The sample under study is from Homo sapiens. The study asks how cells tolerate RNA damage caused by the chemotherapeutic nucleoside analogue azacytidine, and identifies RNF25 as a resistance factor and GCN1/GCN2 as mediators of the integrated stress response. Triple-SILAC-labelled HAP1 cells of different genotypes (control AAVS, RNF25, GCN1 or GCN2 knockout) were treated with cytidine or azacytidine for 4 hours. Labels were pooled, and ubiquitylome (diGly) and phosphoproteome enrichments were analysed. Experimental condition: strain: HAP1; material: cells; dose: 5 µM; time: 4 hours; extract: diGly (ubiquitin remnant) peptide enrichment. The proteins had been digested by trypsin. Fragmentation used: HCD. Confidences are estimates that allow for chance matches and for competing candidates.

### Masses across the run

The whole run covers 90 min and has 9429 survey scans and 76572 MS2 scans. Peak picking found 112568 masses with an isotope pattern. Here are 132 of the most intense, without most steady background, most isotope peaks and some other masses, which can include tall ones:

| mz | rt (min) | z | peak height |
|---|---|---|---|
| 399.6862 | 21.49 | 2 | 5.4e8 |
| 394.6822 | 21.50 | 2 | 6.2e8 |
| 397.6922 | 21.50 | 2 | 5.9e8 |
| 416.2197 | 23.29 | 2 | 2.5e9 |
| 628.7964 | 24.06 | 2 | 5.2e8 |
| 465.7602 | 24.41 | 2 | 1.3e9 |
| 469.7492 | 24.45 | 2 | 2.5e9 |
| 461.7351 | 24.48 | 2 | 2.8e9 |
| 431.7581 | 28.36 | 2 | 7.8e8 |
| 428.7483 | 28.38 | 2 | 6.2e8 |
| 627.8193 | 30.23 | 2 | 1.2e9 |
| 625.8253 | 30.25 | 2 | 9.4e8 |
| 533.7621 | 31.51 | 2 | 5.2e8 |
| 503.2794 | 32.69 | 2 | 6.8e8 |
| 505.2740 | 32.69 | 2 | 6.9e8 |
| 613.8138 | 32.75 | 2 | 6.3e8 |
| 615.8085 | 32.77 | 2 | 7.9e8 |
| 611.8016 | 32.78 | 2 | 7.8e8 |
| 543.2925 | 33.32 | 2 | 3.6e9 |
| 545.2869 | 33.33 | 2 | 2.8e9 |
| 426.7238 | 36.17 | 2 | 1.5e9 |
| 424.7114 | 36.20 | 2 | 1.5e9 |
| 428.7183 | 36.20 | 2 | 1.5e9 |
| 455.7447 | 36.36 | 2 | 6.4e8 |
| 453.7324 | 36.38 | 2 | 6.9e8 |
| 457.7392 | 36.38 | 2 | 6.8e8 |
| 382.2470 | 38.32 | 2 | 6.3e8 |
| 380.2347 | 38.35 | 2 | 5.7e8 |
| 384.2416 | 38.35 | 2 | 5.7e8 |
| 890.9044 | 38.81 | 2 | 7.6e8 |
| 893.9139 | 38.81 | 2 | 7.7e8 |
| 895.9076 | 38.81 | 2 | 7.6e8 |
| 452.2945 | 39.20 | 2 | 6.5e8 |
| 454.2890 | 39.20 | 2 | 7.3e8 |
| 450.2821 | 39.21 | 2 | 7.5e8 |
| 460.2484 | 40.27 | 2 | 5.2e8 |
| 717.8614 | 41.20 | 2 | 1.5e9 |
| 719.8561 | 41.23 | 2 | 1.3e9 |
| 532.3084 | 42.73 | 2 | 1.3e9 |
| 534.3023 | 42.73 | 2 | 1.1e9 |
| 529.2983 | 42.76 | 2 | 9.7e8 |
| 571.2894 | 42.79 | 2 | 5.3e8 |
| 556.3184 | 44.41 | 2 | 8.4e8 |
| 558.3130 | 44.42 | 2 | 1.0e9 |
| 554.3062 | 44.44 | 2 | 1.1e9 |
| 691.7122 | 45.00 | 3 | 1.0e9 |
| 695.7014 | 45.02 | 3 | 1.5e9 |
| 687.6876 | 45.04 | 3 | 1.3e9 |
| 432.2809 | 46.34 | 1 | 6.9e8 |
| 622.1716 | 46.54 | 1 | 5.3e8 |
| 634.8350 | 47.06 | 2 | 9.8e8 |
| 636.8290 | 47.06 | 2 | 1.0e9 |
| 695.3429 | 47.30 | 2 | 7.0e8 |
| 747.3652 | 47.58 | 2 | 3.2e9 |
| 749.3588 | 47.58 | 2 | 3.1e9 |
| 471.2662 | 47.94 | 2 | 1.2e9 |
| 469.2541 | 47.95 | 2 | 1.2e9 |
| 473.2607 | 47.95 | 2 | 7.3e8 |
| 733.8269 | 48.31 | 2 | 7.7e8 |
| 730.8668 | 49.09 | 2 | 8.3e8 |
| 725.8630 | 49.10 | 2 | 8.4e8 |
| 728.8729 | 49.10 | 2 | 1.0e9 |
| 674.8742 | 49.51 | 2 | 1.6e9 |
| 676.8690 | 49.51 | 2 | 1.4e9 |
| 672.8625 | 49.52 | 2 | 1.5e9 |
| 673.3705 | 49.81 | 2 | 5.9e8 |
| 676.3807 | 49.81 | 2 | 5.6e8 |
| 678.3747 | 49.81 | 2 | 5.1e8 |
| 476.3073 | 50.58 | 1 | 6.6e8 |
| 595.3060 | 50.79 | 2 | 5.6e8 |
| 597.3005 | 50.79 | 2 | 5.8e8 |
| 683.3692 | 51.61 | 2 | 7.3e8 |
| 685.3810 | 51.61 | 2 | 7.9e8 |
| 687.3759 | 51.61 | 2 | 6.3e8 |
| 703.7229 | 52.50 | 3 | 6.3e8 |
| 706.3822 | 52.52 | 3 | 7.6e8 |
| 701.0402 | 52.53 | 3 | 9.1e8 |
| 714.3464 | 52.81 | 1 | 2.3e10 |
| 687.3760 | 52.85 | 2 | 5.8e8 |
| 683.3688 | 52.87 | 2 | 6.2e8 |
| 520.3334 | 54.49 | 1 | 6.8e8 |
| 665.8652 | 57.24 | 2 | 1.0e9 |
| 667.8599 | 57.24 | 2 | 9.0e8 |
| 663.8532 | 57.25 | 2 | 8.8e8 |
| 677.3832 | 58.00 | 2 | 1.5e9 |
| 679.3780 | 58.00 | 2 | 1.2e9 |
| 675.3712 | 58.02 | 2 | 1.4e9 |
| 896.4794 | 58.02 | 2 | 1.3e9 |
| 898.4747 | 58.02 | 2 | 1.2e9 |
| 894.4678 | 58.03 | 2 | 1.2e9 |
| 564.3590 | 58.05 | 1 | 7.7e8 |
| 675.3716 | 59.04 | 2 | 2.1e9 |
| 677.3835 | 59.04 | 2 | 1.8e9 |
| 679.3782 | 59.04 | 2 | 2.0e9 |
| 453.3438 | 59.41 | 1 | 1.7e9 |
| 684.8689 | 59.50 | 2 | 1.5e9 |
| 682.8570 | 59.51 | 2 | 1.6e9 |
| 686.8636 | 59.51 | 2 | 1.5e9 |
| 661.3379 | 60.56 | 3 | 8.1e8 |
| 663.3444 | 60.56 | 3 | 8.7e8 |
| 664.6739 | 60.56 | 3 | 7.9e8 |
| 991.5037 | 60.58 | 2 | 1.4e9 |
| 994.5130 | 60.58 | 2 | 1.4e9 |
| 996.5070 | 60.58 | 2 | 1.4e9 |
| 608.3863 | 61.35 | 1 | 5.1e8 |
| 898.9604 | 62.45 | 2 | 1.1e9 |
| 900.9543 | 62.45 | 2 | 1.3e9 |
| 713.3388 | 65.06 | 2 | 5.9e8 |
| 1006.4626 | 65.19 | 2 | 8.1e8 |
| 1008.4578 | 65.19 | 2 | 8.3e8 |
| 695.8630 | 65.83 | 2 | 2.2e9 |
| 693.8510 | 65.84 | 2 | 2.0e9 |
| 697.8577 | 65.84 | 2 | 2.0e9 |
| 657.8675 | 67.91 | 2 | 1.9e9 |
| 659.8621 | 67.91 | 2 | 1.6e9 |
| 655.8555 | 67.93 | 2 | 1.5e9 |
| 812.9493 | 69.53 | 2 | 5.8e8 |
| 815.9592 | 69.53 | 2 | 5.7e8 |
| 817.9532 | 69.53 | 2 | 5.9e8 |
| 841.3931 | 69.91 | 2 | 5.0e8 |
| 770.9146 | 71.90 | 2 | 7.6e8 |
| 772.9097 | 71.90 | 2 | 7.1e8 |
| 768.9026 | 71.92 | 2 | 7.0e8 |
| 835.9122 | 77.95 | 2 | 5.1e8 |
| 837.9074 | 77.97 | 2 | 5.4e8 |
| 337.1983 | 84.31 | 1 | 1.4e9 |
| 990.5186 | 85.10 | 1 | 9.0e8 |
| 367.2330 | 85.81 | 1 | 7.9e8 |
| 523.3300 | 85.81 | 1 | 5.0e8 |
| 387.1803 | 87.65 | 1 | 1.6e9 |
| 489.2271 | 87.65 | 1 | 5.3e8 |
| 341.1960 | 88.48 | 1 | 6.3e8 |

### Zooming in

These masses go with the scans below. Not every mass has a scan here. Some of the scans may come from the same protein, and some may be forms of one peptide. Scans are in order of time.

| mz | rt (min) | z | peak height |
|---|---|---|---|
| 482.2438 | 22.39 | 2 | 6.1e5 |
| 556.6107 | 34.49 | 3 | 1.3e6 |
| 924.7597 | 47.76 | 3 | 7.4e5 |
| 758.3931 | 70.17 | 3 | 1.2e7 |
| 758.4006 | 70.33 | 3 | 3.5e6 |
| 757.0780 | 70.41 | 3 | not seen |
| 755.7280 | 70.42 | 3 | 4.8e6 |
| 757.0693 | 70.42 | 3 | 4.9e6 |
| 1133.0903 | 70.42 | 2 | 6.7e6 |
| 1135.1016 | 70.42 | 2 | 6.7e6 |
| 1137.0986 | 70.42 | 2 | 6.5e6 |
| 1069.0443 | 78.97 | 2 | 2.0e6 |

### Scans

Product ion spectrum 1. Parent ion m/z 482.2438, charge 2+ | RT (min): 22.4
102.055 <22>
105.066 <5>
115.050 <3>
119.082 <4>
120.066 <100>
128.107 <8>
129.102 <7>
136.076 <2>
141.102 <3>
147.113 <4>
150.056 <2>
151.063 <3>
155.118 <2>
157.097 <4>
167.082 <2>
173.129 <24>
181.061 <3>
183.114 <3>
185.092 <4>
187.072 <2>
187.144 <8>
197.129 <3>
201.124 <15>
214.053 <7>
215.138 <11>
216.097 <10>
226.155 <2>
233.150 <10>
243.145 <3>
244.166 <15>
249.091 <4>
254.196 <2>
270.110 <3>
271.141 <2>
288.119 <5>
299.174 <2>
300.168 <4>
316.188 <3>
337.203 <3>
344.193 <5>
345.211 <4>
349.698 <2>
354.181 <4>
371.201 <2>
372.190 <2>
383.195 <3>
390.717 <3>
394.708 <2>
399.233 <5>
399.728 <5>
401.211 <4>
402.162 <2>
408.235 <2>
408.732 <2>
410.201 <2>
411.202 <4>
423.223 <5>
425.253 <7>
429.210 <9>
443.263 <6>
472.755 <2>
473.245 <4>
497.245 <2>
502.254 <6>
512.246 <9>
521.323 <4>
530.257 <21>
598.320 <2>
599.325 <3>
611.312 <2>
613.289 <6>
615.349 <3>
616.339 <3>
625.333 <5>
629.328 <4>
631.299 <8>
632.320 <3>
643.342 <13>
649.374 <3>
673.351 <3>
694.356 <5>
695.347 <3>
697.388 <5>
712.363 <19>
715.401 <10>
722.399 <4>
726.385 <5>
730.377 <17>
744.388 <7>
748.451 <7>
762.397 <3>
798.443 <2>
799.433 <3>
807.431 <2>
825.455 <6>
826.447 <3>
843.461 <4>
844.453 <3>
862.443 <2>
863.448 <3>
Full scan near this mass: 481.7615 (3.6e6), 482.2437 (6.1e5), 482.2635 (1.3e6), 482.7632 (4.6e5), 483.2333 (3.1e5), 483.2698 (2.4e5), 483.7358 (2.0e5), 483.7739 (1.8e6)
Fragment ions: -
Shortlist: unknown

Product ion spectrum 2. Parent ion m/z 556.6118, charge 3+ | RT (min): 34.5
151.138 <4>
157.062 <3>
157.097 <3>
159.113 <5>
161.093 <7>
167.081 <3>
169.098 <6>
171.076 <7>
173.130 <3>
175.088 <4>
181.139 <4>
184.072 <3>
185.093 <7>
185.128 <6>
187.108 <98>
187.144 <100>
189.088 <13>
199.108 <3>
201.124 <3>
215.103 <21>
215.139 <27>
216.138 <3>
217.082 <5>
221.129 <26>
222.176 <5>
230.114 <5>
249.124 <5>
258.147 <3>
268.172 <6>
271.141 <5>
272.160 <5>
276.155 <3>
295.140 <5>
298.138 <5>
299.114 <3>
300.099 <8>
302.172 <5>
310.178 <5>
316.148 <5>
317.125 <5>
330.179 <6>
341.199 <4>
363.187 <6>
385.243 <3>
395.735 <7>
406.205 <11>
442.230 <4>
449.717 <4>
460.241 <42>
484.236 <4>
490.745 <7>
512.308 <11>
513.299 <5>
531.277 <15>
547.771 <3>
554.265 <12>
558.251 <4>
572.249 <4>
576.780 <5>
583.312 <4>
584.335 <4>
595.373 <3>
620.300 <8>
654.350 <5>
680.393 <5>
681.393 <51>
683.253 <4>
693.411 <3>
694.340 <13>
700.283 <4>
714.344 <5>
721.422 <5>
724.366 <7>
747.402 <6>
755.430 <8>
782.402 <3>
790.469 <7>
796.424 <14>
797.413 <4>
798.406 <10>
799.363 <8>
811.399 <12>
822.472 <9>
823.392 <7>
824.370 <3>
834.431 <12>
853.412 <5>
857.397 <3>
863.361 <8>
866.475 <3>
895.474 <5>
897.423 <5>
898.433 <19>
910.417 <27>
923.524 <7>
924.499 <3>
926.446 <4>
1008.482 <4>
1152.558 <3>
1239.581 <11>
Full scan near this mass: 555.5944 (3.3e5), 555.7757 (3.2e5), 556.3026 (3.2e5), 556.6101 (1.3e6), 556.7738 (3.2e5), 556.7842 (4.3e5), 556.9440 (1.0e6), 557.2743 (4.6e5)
Fragment ions:
276.155,y2 +EK
363.187,y3 +S
460.241,y4 +P
531.277,y5 +A
694.340,y6 +Y
823.392,y7 +E
910.417,y8 +S
1152.558,y9 +K[GG]
576.780,y9^2
1239.581,y10 +S
620.300,y10^2
215.103,b2 +DV
316.148,b3 +T
258.147,y2-H2O
442.230,y4-H2O
298.138,b3-H2O
187.108,a2
302.172,TIS internal
Shortlist: {"DVTISK[GG]SEYAPSEK": "99%"}

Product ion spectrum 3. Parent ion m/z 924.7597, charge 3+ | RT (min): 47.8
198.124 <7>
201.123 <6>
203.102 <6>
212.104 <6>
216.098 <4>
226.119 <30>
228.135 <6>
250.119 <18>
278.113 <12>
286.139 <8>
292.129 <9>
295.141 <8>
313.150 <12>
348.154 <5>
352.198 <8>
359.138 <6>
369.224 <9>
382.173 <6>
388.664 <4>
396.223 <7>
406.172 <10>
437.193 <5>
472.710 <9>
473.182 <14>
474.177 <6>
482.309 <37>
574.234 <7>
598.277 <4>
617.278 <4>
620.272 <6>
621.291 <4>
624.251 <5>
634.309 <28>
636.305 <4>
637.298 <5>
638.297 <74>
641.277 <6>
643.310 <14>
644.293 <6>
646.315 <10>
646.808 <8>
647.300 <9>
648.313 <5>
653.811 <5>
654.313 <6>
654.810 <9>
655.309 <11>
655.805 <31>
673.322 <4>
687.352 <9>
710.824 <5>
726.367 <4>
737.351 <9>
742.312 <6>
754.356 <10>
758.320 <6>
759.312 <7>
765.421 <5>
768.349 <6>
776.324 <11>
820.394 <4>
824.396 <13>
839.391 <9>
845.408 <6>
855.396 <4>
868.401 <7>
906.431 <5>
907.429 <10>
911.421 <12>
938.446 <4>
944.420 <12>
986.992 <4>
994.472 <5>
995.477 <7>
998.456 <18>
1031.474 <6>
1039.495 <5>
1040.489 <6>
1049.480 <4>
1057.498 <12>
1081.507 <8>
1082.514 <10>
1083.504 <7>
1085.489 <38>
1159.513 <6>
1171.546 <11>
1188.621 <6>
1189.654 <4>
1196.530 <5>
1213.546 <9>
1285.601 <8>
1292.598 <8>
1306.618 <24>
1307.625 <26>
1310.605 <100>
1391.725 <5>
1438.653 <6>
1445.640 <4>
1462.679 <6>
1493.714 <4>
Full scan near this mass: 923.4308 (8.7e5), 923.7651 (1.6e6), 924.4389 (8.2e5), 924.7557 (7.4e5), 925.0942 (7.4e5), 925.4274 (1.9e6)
Fragment ions:
638.297,y4
737.351,y5 +V
824.396,y6 +S
911.421,y7 +S
998.456,y8 +S
1085.489,y9 +S
1213.546,y10 +Q
1310.605,y11 +P
655.805,y11^2
1438.653,y12 +Q
1285.601,y22^2
203.102,b2 +TT
776.324,b7
944.420,b9 +PA
1057.498,b10 +I
1171.546,b11 +N
1462.679,b13 +YQ
1196.530,y10-NH3
598.277,y10-H2O^2
1292.598,y11-H2O
646.808,y11-H2O^2
647.300,y11-NH3^2
710.824,y12-H2O^2
906.431,y15-NH3^2
286.139,b3-H2O
758.320,b7-H2O
759.312,b7-NH3
1039.495,b10-H2O
1040.489,b10-NH3
1445.640,b13-NH3
198.124,QP-CO internal
212.104,PN internal
216.098,QS internal
226.119,QP internal
228.135,IN internal
250.119,NY-CO internal
278.113,NY internal
292.129,YQ internal
295.141,TPN-H2O internal
313.150,TPN internal
359.138,PNM[+15.9949] internal
396.223,NPAI internal
406.172,NYQ internal
473.182,PNM[+15.9949]N internal
Shortlist: {"TTTPNM[+15.9949]NPAINYQPQSSSSVPC[+125.0477]QR[+10.0083]": "90%"}

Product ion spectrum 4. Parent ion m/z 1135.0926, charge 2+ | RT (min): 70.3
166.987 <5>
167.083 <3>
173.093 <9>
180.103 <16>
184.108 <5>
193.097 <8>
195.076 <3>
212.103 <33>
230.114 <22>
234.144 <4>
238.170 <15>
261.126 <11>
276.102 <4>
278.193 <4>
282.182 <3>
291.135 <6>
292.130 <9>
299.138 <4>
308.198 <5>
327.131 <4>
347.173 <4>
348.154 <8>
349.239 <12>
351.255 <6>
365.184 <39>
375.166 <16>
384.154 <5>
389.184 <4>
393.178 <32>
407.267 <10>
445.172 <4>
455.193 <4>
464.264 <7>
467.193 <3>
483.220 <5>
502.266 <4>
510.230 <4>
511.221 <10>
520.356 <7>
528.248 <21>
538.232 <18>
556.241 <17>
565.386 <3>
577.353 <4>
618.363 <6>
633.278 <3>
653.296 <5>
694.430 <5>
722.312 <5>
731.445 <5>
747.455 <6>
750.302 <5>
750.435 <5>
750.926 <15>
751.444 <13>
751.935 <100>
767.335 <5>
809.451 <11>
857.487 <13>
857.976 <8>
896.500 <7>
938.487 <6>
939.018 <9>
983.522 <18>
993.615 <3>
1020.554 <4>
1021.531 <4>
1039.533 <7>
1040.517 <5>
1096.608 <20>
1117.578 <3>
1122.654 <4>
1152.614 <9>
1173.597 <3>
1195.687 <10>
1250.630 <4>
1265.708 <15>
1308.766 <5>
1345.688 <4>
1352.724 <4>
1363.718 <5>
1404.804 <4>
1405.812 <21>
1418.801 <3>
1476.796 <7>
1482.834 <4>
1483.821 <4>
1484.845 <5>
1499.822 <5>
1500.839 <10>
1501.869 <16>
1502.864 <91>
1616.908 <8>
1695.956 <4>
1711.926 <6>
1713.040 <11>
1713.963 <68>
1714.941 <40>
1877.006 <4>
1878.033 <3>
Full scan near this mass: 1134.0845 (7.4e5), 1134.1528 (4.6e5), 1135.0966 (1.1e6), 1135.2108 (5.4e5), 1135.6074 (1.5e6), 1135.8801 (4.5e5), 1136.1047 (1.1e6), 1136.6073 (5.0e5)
Fragment ions:
238.170,y2 +SK[Label:2H(4)]
351.255,y3 +I
565.386,y5 +TL
694.430,y6 +E
809.451,y7 +D
983.522,y9 +SS
1096.608,y10 +L
1308.766,y12 +LV
1405.812,y13 +P
1502.864,y14 +P
751.935,y14^2
1616.908,y15 +N
1713.963,y16 +P
857.487,y16^2
939.018,y17^2 +Y
1020.554,y18^2 +Y
173.093,b2 +TA
230.114,b3 +G
393.178,b4 +Y
556.241,b5 +Y
653.296,b6 +P
767.335,b7 +N
1173.597,b11
1484.845,y14-H2O
1695.956,y16-H2O
212.103,b3-H2O
375.166,b4-H2O
538.232,b5-H2O
365.184,a4
528.248,a5
261.126,YP internal
292.130,AGY internal
308.198,PPL internal
384.154,GYY internal
407.267,PPLV internal
455.193,AGYY internal
618.363,PNPPLV internal
Shortlist: {"TAGYYPNPPLVLSSDETLISK[Label:2H(4)]": "90%"}

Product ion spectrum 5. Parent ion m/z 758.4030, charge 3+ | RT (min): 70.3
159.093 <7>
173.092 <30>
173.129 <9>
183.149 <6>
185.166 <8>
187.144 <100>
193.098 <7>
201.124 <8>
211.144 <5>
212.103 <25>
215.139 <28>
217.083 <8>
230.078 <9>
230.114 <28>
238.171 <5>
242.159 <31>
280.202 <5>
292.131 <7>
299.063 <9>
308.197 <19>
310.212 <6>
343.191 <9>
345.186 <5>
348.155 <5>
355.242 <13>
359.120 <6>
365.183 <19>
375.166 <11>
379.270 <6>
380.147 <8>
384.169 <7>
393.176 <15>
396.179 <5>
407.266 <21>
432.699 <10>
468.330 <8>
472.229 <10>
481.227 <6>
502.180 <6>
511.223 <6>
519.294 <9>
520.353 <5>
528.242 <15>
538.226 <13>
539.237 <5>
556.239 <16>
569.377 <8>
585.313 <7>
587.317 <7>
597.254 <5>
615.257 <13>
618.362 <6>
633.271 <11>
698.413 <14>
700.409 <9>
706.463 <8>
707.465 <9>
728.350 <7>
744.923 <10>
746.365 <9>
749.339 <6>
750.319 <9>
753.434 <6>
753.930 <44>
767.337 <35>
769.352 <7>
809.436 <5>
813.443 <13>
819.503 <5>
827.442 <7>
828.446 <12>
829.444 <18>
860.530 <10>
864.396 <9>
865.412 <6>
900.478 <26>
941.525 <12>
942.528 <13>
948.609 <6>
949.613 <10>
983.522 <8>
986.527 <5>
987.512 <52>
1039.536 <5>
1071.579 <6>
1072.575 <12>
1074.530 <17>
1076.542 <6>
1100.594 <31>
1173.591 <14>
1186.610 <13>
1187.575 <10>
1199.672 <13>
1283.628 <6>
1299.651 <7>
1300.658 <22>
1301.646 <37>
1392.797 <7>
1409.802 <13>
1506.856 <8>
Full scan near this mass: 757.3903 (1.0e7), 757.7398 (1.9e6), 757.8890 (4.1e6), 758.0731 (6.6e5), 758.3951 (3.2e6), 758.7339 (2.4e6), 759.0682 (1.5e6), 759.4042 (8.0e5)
Compared with scan 4, the neutral mass is about 4.02 Da heavier. Recurring here: scan 4's b2, b3, b4, b5, b7 and b11. Moved by the same mass, divided by the ion's charge: that scan's y13 to 1409.802, y14 to 1506.856, y14^2 to 753.930.
Fragment ions:
242.159,y2 +SK[Label:13C(6)15N(2)]
355.242,y3 +I
468.330,y4 +L
569.377,y5 +T
698.413,y6 +E
813.443,y7 +D
900.478,y8 +S
987.512,y9 +S
1100.594,y10 +L
1199.672,y11 +V
1409.802,y13 +PL
1506.856,y14 +P
753.930,y14^2
173.092,b2 +TA
230.114,b3 +G
393.176,b4 +Y
556.239,b5 +Y
767.337,b7 +PN
864.396,b8 +P
1074.530,b10 +PL
1173.591,b11 +V
744.923,y14-H2O^2
212.103,b3-H2O
375.166,b4-H2O
538.226,b5-H2O
750.319,b7-NH3
365.183,a4
173.129,LS-CO internal
183.149,PL-CO internal
187.144,TL-CO internal
201.124,LS internal
211.144,PL internal
215.139,TL internal
292.131,AGY internal
308.197,PPL internal
310.212,PLV internal
407.266,PPLV internal
519.294,PNPPL internal
520.353,PPLVL internal
618.362,PNPPLV internal
Shortlist: {"TAGYYPNPPLVLSSDETLISK[Label:13C(6)15N(2)]": "99%"}

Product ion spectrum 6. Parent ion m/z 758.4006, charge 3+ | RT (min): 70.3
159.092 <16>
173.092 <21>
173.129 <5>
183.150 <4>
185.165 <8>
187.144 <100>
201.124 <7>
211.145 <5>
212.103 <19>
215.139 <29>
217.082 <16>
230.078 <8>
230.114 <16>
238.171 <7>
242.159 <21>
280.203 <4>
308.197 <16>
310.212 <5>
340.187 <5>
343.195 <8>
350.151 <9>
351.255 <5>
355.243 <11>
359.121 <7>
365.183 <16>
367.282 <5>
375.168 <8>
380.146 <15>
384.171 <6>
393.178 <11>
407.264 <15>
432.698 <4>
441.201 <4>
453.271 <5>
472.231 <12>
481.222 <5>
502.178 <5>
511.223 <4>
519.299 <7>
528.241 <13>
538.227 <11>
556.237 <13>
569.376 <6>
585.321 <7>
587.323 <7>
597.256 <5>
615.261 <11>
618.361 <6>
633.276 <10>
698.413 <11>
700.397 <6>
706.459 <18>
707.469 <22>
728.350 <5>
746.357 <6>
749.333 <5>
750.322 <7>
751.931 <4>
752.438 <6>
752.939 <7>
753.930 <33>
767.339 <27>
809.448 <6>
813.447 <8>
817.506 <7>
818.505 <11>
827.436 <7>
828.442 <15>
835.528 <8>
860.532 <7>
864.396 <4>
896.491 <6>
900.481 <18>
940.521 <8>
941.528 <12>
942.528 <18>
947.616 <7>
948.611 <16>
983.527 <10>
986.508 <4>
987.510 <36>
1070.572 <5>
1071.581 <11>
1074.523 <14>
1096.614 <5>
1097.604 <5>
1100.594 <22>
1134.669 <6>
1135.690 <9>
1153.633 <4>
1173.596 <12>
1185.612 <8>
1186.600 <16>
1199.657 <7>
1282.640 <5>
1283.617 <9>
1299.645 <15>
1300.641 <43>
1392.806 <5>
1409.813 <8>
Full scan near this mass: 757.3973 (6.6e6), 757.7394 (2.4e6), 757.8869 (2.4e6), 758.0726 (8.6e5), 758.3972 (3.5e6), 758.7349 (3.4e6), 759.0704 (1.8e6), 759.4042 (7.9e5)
The same precursor as scan 5 and at about the same time. The peaks in common include that scan's y6, y7, y8, y9, y10, y11, y13 and y14^2.
Fragment ions:
242.159,y2 +SK[Label:13C(6)15N(2)]
355.243,y3 +I
569.376,y5 +TL
698.413,y6 +E
813.447,y7 +D
900.481,y8 +S
987.510,y9 +S
1100.594,y10 +L
1199.657,y11 +V
1409.813,y13 +PL
753.930,y14^2 +P
173.092,b2 +TA
230.114,b3 +G
393.178,b4 +Y
556.237,b5 +Y
767.339,b7 +PN
864.396,b8 +P
1074.523,b10 +PL
1173.596,b11 +V
212.103,b3-H2O
375.168,b4-H2O
538.227,b5-H2O
749.333,b7-H2O
365.183,a4
308.197,PPL internal
310.212,PLV internal
407.264,PPLV internal
618.361,PNPPLV internal
Shortlist: {"TAGYYPNPPLVLSSDETLISK[Label:13C(6)15N(2)]": "99%"}

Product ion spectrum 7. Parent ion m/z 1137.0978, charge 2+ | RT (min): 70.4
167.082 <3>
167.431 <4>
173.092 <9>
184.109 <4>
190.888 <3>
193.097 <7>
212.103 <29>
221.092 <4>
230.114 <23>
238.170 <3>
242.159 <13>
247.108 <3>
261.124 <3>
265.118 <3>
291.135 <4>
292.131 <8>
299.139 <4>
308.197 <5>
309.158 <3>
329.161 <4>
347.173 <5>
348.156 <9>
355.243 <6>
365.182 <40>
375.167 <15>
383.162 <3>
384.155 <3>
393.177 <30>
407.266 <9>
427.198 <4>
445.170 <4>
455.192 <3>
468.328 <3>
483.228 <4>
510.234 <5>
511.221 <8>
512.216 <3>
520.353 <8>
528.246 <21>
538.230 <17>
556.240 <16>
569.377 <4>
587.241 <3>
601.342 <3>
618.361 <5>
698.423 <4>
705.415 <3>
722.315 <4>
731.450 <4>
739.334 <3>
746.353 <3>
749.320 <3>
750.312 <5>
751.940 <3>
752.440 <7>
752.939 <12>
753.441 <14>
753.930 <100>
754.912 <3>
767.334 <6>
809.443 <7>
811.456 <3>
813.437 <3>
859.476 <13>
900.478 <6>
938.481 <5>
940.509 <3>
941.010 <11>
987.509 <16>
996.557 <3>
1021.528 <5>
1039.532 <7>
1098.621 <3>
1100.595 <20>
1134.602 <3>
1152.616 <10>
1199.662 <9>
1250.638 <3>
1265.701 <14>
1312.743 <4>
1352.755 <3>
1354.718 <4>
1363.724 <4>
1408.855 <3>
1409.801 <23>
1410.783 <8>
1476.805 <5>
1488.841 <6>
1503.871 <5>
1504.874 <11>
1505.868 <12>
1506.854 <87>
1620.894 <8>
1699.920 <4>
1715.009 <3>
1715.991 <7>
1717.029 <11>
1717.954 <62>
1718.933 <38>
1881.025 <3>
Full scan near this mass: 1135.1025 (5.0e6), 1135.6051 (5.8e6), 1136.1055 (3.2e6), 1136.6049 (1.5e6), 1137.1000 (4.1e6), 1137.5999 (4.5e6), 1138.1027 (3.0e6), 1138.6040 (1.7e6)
Same neutral mass as scan 6, in a different charge state and at about the same time. Shared peaks include scan 6's y5, y6, y8, y9, y10, y11, y13 and y14^2.
Fragment ions:
242.159,y2 +SK[Label:13C(6)15N(2)]
355.243,y3 +I
468.328,y4 +L
569.377,y5 +T
698.423,y6 +E
900.478,y8 +SD
987.509,y9 +S
1100.595,y10 +L
1199.662,y11 +V
1312.743,y12 +L
1409.801,y13 +P
1506.854,y14 +P
753.930,y14^2
1620.894,y15 +N
1717.954,y16 +P
859.476,y16^2
1881.025,y17 +Y
941.010,y17^2
173.092,b2 +TA
230.114,b3 +G
393.177,b4 +Y
556.240,b5 +Y
767.334,b7 +PN
1488.841,y14-H2O
212.103,b3-H2O
375.167,b4-H2O
538.230,b5-H2O
749.320,b7-H2O
750.312,b7-NH3
365.182,a4
528.246,a5
193.097,GY-CO internal
221.092,GY internal
261.124,YP internal
292.131,AGY internal
308.197,PPL internal
309.158,PNP internal
384.155,GYY internal
407.266,PPLV internal
455.192,AGYY internal
520.353,PPLVL internal
618.361,PNPPLV internal
Shortlist: {"TAGYYPNPPLVLSSDETLISK[Label:13C(6)15N(2)]": "99%"}

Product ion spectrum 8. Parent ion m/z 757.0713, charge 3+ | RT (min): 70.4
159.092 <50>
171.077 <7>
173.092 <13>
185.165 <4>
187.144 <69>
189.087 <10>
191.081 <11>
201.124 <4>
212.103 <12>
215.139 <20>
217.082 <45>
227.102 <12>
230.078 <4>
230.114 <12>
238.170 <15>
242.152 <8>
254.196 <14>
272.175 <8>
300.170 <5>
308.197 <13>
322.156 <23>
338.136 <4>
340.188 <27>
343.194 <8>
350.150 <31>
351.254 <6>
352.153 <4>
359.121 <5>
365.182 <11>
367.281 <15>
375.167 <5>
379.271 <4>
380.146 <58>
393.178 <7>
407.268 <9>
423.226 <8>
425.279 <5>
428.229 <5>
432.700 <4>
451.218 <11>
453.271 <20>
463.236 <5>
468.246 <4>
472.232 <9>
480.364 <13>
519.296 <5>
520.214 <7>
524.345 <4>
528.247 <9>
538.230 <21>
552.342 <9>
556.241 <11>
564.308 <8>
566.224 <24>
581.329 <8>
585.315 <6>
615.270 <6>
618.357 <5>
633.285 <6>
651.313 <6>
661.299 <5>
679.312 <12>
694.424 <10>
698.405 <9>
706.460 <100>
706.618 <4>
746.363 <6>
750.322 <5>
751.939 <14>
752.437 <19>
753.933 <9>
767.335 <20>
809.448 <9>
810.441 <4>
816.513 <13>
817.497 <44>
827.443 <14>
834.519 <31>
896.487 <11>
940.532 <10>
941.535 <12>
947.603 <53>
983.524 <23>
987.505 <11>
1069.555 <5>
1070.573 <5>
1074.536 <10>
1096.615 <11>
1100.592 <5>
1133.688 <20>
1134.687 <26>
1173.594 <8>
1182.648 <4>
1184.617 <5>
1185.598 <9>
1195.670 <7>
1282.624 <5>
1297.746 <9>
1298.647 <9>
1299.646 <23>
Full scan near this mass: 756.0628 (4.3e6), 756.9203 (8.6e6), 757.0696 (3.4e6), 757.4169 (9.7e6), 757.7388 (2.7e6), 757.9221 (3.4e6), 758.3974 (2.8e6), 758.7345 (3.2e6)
Same neutral mass as scan 4, at another charge and at about the same time. The peaks in common include that scan's b11, y2, y3, y6, y7, y9, y10 and y14^2.
Fragment ions:
238.170,y2 +SK[Label:2H(4)]
351.254,y3 +I
694.424,y6 +ETL
809.448,y7 +D
896.487,y8 +S
983.524,y9 +S
1096.615,y10 +L
1195.670,y11 +V
751.939,y14^2 +PPL
173.092,b2 +TA
230.114,b3 +G
393.178,b4 +Y
556.241,b5 +Y
767.335,b7 +PN
1074.536,b10 +PPL
1173.594,b11 +V
212.103,b3-H2O
375.167,b4-H2O
538.230,b5-H2O
365.182,a4
528.247,a5
752.437,y14^2 M+1
Shortlist: {"TAGYYPNPPLVLSSDETLISK[Label:2H(4)]": "99%"}

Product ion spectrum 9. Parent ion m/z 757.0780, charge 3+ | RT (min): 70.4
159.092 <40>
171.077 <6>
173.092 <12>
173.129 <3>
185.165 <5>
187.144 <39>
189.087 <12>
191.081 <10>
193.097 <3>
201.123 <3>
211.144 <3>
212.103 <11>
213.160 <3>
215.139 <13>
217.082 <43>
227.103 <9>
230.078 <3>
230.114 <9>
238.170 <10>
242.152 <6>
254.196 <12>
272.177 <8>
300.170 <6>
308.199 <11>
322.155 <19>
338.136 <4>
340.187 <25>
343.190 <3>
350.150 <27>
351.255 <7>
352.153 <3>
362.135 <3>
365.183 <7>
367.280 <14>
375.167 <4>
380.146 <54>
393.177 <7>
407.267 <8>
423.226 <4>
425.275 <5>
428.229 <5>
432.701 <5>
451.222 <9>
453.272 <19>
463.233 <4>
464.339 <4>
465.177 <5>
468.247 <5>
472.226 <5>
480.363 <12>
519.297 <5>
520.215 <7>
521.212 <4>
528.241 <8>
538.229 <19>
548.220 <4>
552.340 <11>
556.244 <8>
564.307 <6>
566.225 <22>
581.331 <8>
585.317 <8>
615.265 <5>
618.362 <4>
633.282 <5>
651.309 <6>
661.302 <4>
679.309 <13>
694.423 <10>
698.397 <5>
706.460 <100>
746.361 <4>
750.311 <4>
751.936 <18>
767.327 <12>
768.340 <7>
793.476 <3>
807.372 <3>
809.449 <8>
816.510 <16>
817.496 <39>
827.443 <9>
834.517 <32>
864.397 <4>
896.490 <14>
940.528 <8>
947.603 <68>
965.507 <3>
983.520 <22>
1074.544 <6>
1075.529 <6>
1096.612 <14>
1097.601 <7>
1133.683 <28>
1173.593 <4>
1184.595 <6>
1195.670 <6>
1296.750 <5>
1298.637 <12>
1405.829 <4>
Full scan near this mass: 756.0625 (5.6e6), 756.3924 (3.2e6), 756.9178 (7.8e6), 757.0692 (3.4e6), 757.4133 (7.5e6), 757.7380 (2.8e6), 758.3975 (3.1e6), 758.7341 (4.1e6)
The same precursor as scan 8 and at about the same time. The peaks in common include scan 8's y3, y6, y7, y8, y9, y10, y11 and y14^2.
Fragment ions:
238.170,y2 +SK[Label:2H(4)]
351.255,y3 +I
464.339,y4 +L
694.423,y6 +ET
809.449,y7 +D
896.490,y8 +S
983.520,y9 +S
1096.612,y10 +L
1195.670,y11 +V
751.936,y14^2 +PPL
173.092,b2 +TA
230.114,b3 +G
393.177,b4 +Y
556.244,b5 +Y
767.327,b7 +PN
864.397,b8 +P
1173.593,b11 +PLV
965.507,y9-H2O
212.103,b3-H2O
375.167,b4-H2O
538.229,b5-H2O
750.311,b7-NH3
365.183,a4
Shortlist: {"TAGYYPNPPLVLSSDETLISK[Label:2H(4)]": "90%"}

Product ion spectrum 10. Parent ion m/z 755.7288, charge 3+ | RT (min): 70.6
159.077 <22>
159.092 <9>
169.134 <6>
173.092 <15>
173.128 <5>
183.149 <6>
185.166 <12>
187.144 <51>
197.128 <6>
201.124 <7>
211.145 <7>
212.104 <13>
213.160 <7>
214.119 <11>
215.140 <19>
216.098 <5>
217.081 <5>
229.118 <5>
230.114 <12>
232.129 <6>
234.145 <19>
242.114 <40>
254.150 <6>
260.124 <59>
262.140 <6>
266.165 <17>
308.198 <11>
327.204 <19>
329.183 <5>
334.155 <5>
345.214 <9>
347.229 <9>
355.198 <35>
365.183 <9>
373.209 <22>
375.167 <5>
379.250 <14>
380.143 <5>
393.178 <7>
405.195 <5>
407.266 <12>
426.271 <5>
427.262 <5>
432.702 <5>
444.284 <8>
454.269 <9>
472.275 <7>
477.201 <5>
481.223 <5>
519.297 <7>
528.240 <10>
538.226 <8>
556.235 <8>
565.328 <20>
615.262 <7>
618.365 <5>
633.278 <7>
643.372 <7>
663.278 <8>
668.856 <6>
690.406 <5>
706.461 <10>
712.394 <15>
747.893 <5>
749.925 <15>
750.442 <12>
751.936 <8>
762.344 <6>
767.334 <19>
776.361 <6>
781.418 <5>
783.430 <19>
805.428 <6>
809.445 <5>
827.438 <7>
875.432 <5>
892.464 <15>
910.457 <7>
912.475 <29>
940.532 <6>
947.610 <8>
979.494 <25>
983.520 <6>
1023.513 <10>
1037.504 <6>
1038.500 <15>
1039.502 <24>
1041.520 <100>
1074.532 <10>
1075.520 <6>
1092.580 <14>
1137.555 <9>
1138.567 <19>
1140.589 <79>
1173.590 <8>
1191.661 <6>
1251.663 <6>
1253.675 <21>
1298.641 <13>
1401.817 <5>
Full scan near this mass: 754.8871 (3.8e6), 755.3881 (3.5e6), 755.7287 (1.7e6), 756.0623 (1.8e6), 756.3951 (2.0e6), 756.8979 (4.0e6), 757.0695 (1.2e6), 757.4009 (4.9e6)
Compared with scan 4, this peptide measures about 4.01 Da lighter. Shared peaks include that scan's b2, b3, b4, b5, b7 and b11. Shifted by that mass, divided by the ion's charge: that scan's y7 to 805.428, y9 to 979.494, y10 to 1092.580, y14^2 to 749.925.
Fragment ions:
234.145,y2 +SK
347.229,y3 +I
690.406,y6 +ETL
805.428,y7 +D
892.464,y8 +S
979.494,y9 +S
1092.580,y10 +L
1191.661,y11 +V
749.925,y14^2 +PPL
173.092,b2 +TA
230.114,b3 +G
393.178,b4 +Y
556.235,b5 +Y
767.334,b7 +PN
1074.532,b10 +PPL
1173.590,b11 +V
875.432,y8-NH3
212.104,b3-H2O
375.167,b4-H2O
538.226,b5-H2O
365.183,a4
Shortlist: {"TAGYYPNPPLVLSSDETLISK": "99%"}

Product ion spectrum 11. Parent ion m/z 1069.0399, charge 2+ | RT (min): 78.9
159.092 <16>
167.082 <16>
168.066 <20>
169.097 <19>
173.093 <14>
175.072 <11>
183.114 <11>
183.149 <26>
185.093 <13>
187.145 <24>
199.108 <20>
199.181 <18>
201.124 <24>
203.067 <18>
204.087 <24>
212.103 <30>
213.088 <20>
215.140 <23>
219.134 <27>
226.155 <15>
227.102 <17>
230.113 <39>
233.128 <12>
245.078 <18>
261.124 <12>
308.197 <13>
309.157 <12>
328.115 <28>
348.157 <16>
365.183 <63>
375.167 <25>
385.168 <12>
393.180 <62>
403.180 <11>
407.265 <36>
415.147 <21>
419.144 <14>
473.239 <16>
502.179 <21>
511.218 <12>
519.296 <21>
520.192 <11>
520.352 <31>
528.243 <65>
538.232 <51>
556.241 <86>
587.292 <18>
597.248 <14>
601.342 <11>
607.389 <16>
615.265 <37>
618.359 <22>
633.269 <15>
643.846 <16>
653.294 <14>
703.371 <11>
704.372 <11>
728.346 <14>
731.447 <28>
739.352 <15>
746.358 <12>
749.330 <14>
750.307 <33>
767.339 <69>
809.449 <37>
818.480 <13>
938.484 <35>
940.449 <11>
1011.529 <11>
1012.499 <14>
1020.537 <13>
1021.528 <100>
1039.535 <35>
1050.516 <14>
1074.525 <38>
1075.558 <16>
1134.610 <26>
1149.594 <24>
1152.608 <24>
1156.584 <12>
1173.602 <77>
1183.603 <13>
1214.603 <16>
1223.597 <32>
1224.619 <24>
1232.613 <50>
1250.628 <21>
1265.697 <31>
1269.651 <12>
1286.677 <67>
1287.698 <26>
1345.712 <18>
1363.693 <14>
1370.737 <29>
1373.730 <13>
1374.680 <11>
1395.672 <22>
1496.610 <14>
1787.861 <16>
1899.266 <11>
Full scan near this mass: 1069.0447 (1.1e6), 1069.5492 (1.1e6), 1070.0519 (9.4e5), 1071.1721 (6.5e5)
Compared with scan 10, the neutral mass is about 128.10 Da lighter. Shared peaks include scan 10's b2, b3, b4, b5, b7, b10 and b11. Shifted by that mass: that scan's y3 to 219.134 (y2 here).
Fragment ions:
219.134,y2 +IS
1370.737,y13
173.093,b2 +TA
230.113,b3 +G
393.180,b4 +Y
556.241,b5 +Y
653.294,b6 +P
767.339,b7 +N
1074.525,b10 +PPL
1173.602,b11 +V
1286.677,b12 +L
1373.730,b13 +S
201.124,y2-H2O
746.358,y7-H2O
212.103,b3-H2O
375.167,b4-H2O
538.232,b5-H2O
749.330,b7-H2O
750.307,b7-NH3
1156.584,b11-NH3
1269.651,b12-NH3
1787.861,b17-H2O
365.183,a4
528.243,a5
1345.712,a13
308.197,PPL internal
309.157,PNP internal
403.180,LSSD internal
407.265,PPLV internal
419.144,SSDE internal
519.296,PNPPL internal
520.352,PPLVL internal
618.359,PNPPLV internal
Shortlist: {"TAGYYPNPPLVLSSDETLIS": "99%"}

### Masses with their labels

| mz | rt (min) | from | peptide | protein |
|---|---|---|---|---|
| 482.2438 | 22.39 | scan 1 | unassigned | - |
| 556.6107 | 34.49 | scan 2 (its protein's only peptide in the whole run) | DVTISK[GG]SEYAPSEK | PHYH (rests on one peptide) |
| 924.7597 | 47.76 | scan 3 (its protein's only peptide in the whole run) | TTTPNM[+15.9949]NPAINYQPQSSSSVPC[+125.0477]QR[+10.0083] | GATAD2B (rests on one peptide) |
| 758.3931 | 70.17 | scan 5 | TAGYYPNPPLVLSSDETLISK[Label:13C(6)15N(2)] | NT5DC1 |
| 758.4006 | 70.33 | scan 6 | TAGYYPNPPLVLSSDETLISK[Label:13C(6)15N(2)] | NT5DC1 |
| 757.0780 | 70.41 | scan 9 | TAGYYPNPPLVLSSDETLISK[Label:2H(4)] | NT5DC1 |
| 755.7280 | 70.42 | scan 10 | TAGYYPNPPLVLSSDETLISK | NT5DC1 |
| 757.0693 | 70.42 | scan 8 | TAGYYPNPPLVLSSDETLISK[Label:2H(4)] | NT5DC1 |
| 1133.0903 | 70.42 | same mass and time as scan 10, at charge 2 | TAGYYPNPPLVLSSDETLISK | NT5DC1 |
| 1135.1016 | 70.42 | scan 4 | TAGYYPNPPLVLSSDETLISK[Label:2H(4)] | NT5DC1 |
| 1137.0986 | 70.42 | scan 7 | TAGYYPNPPLVLSSDETLISK[Label:13C(6)15N(2)] | NT5DC1 |
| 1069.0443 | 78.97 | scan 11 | TAGYYPNPPLVLSSDETLIS | NT5DC1 |

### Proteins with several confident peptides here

- Scans 4, 5, 6, 7, 8, 9, 10 and 11: 2 peptides of 5'-nucleotidase domain-containing protein 1 (NT5DC1, Q5TFE4). These scans cover residues 435-455 of its 455 residues.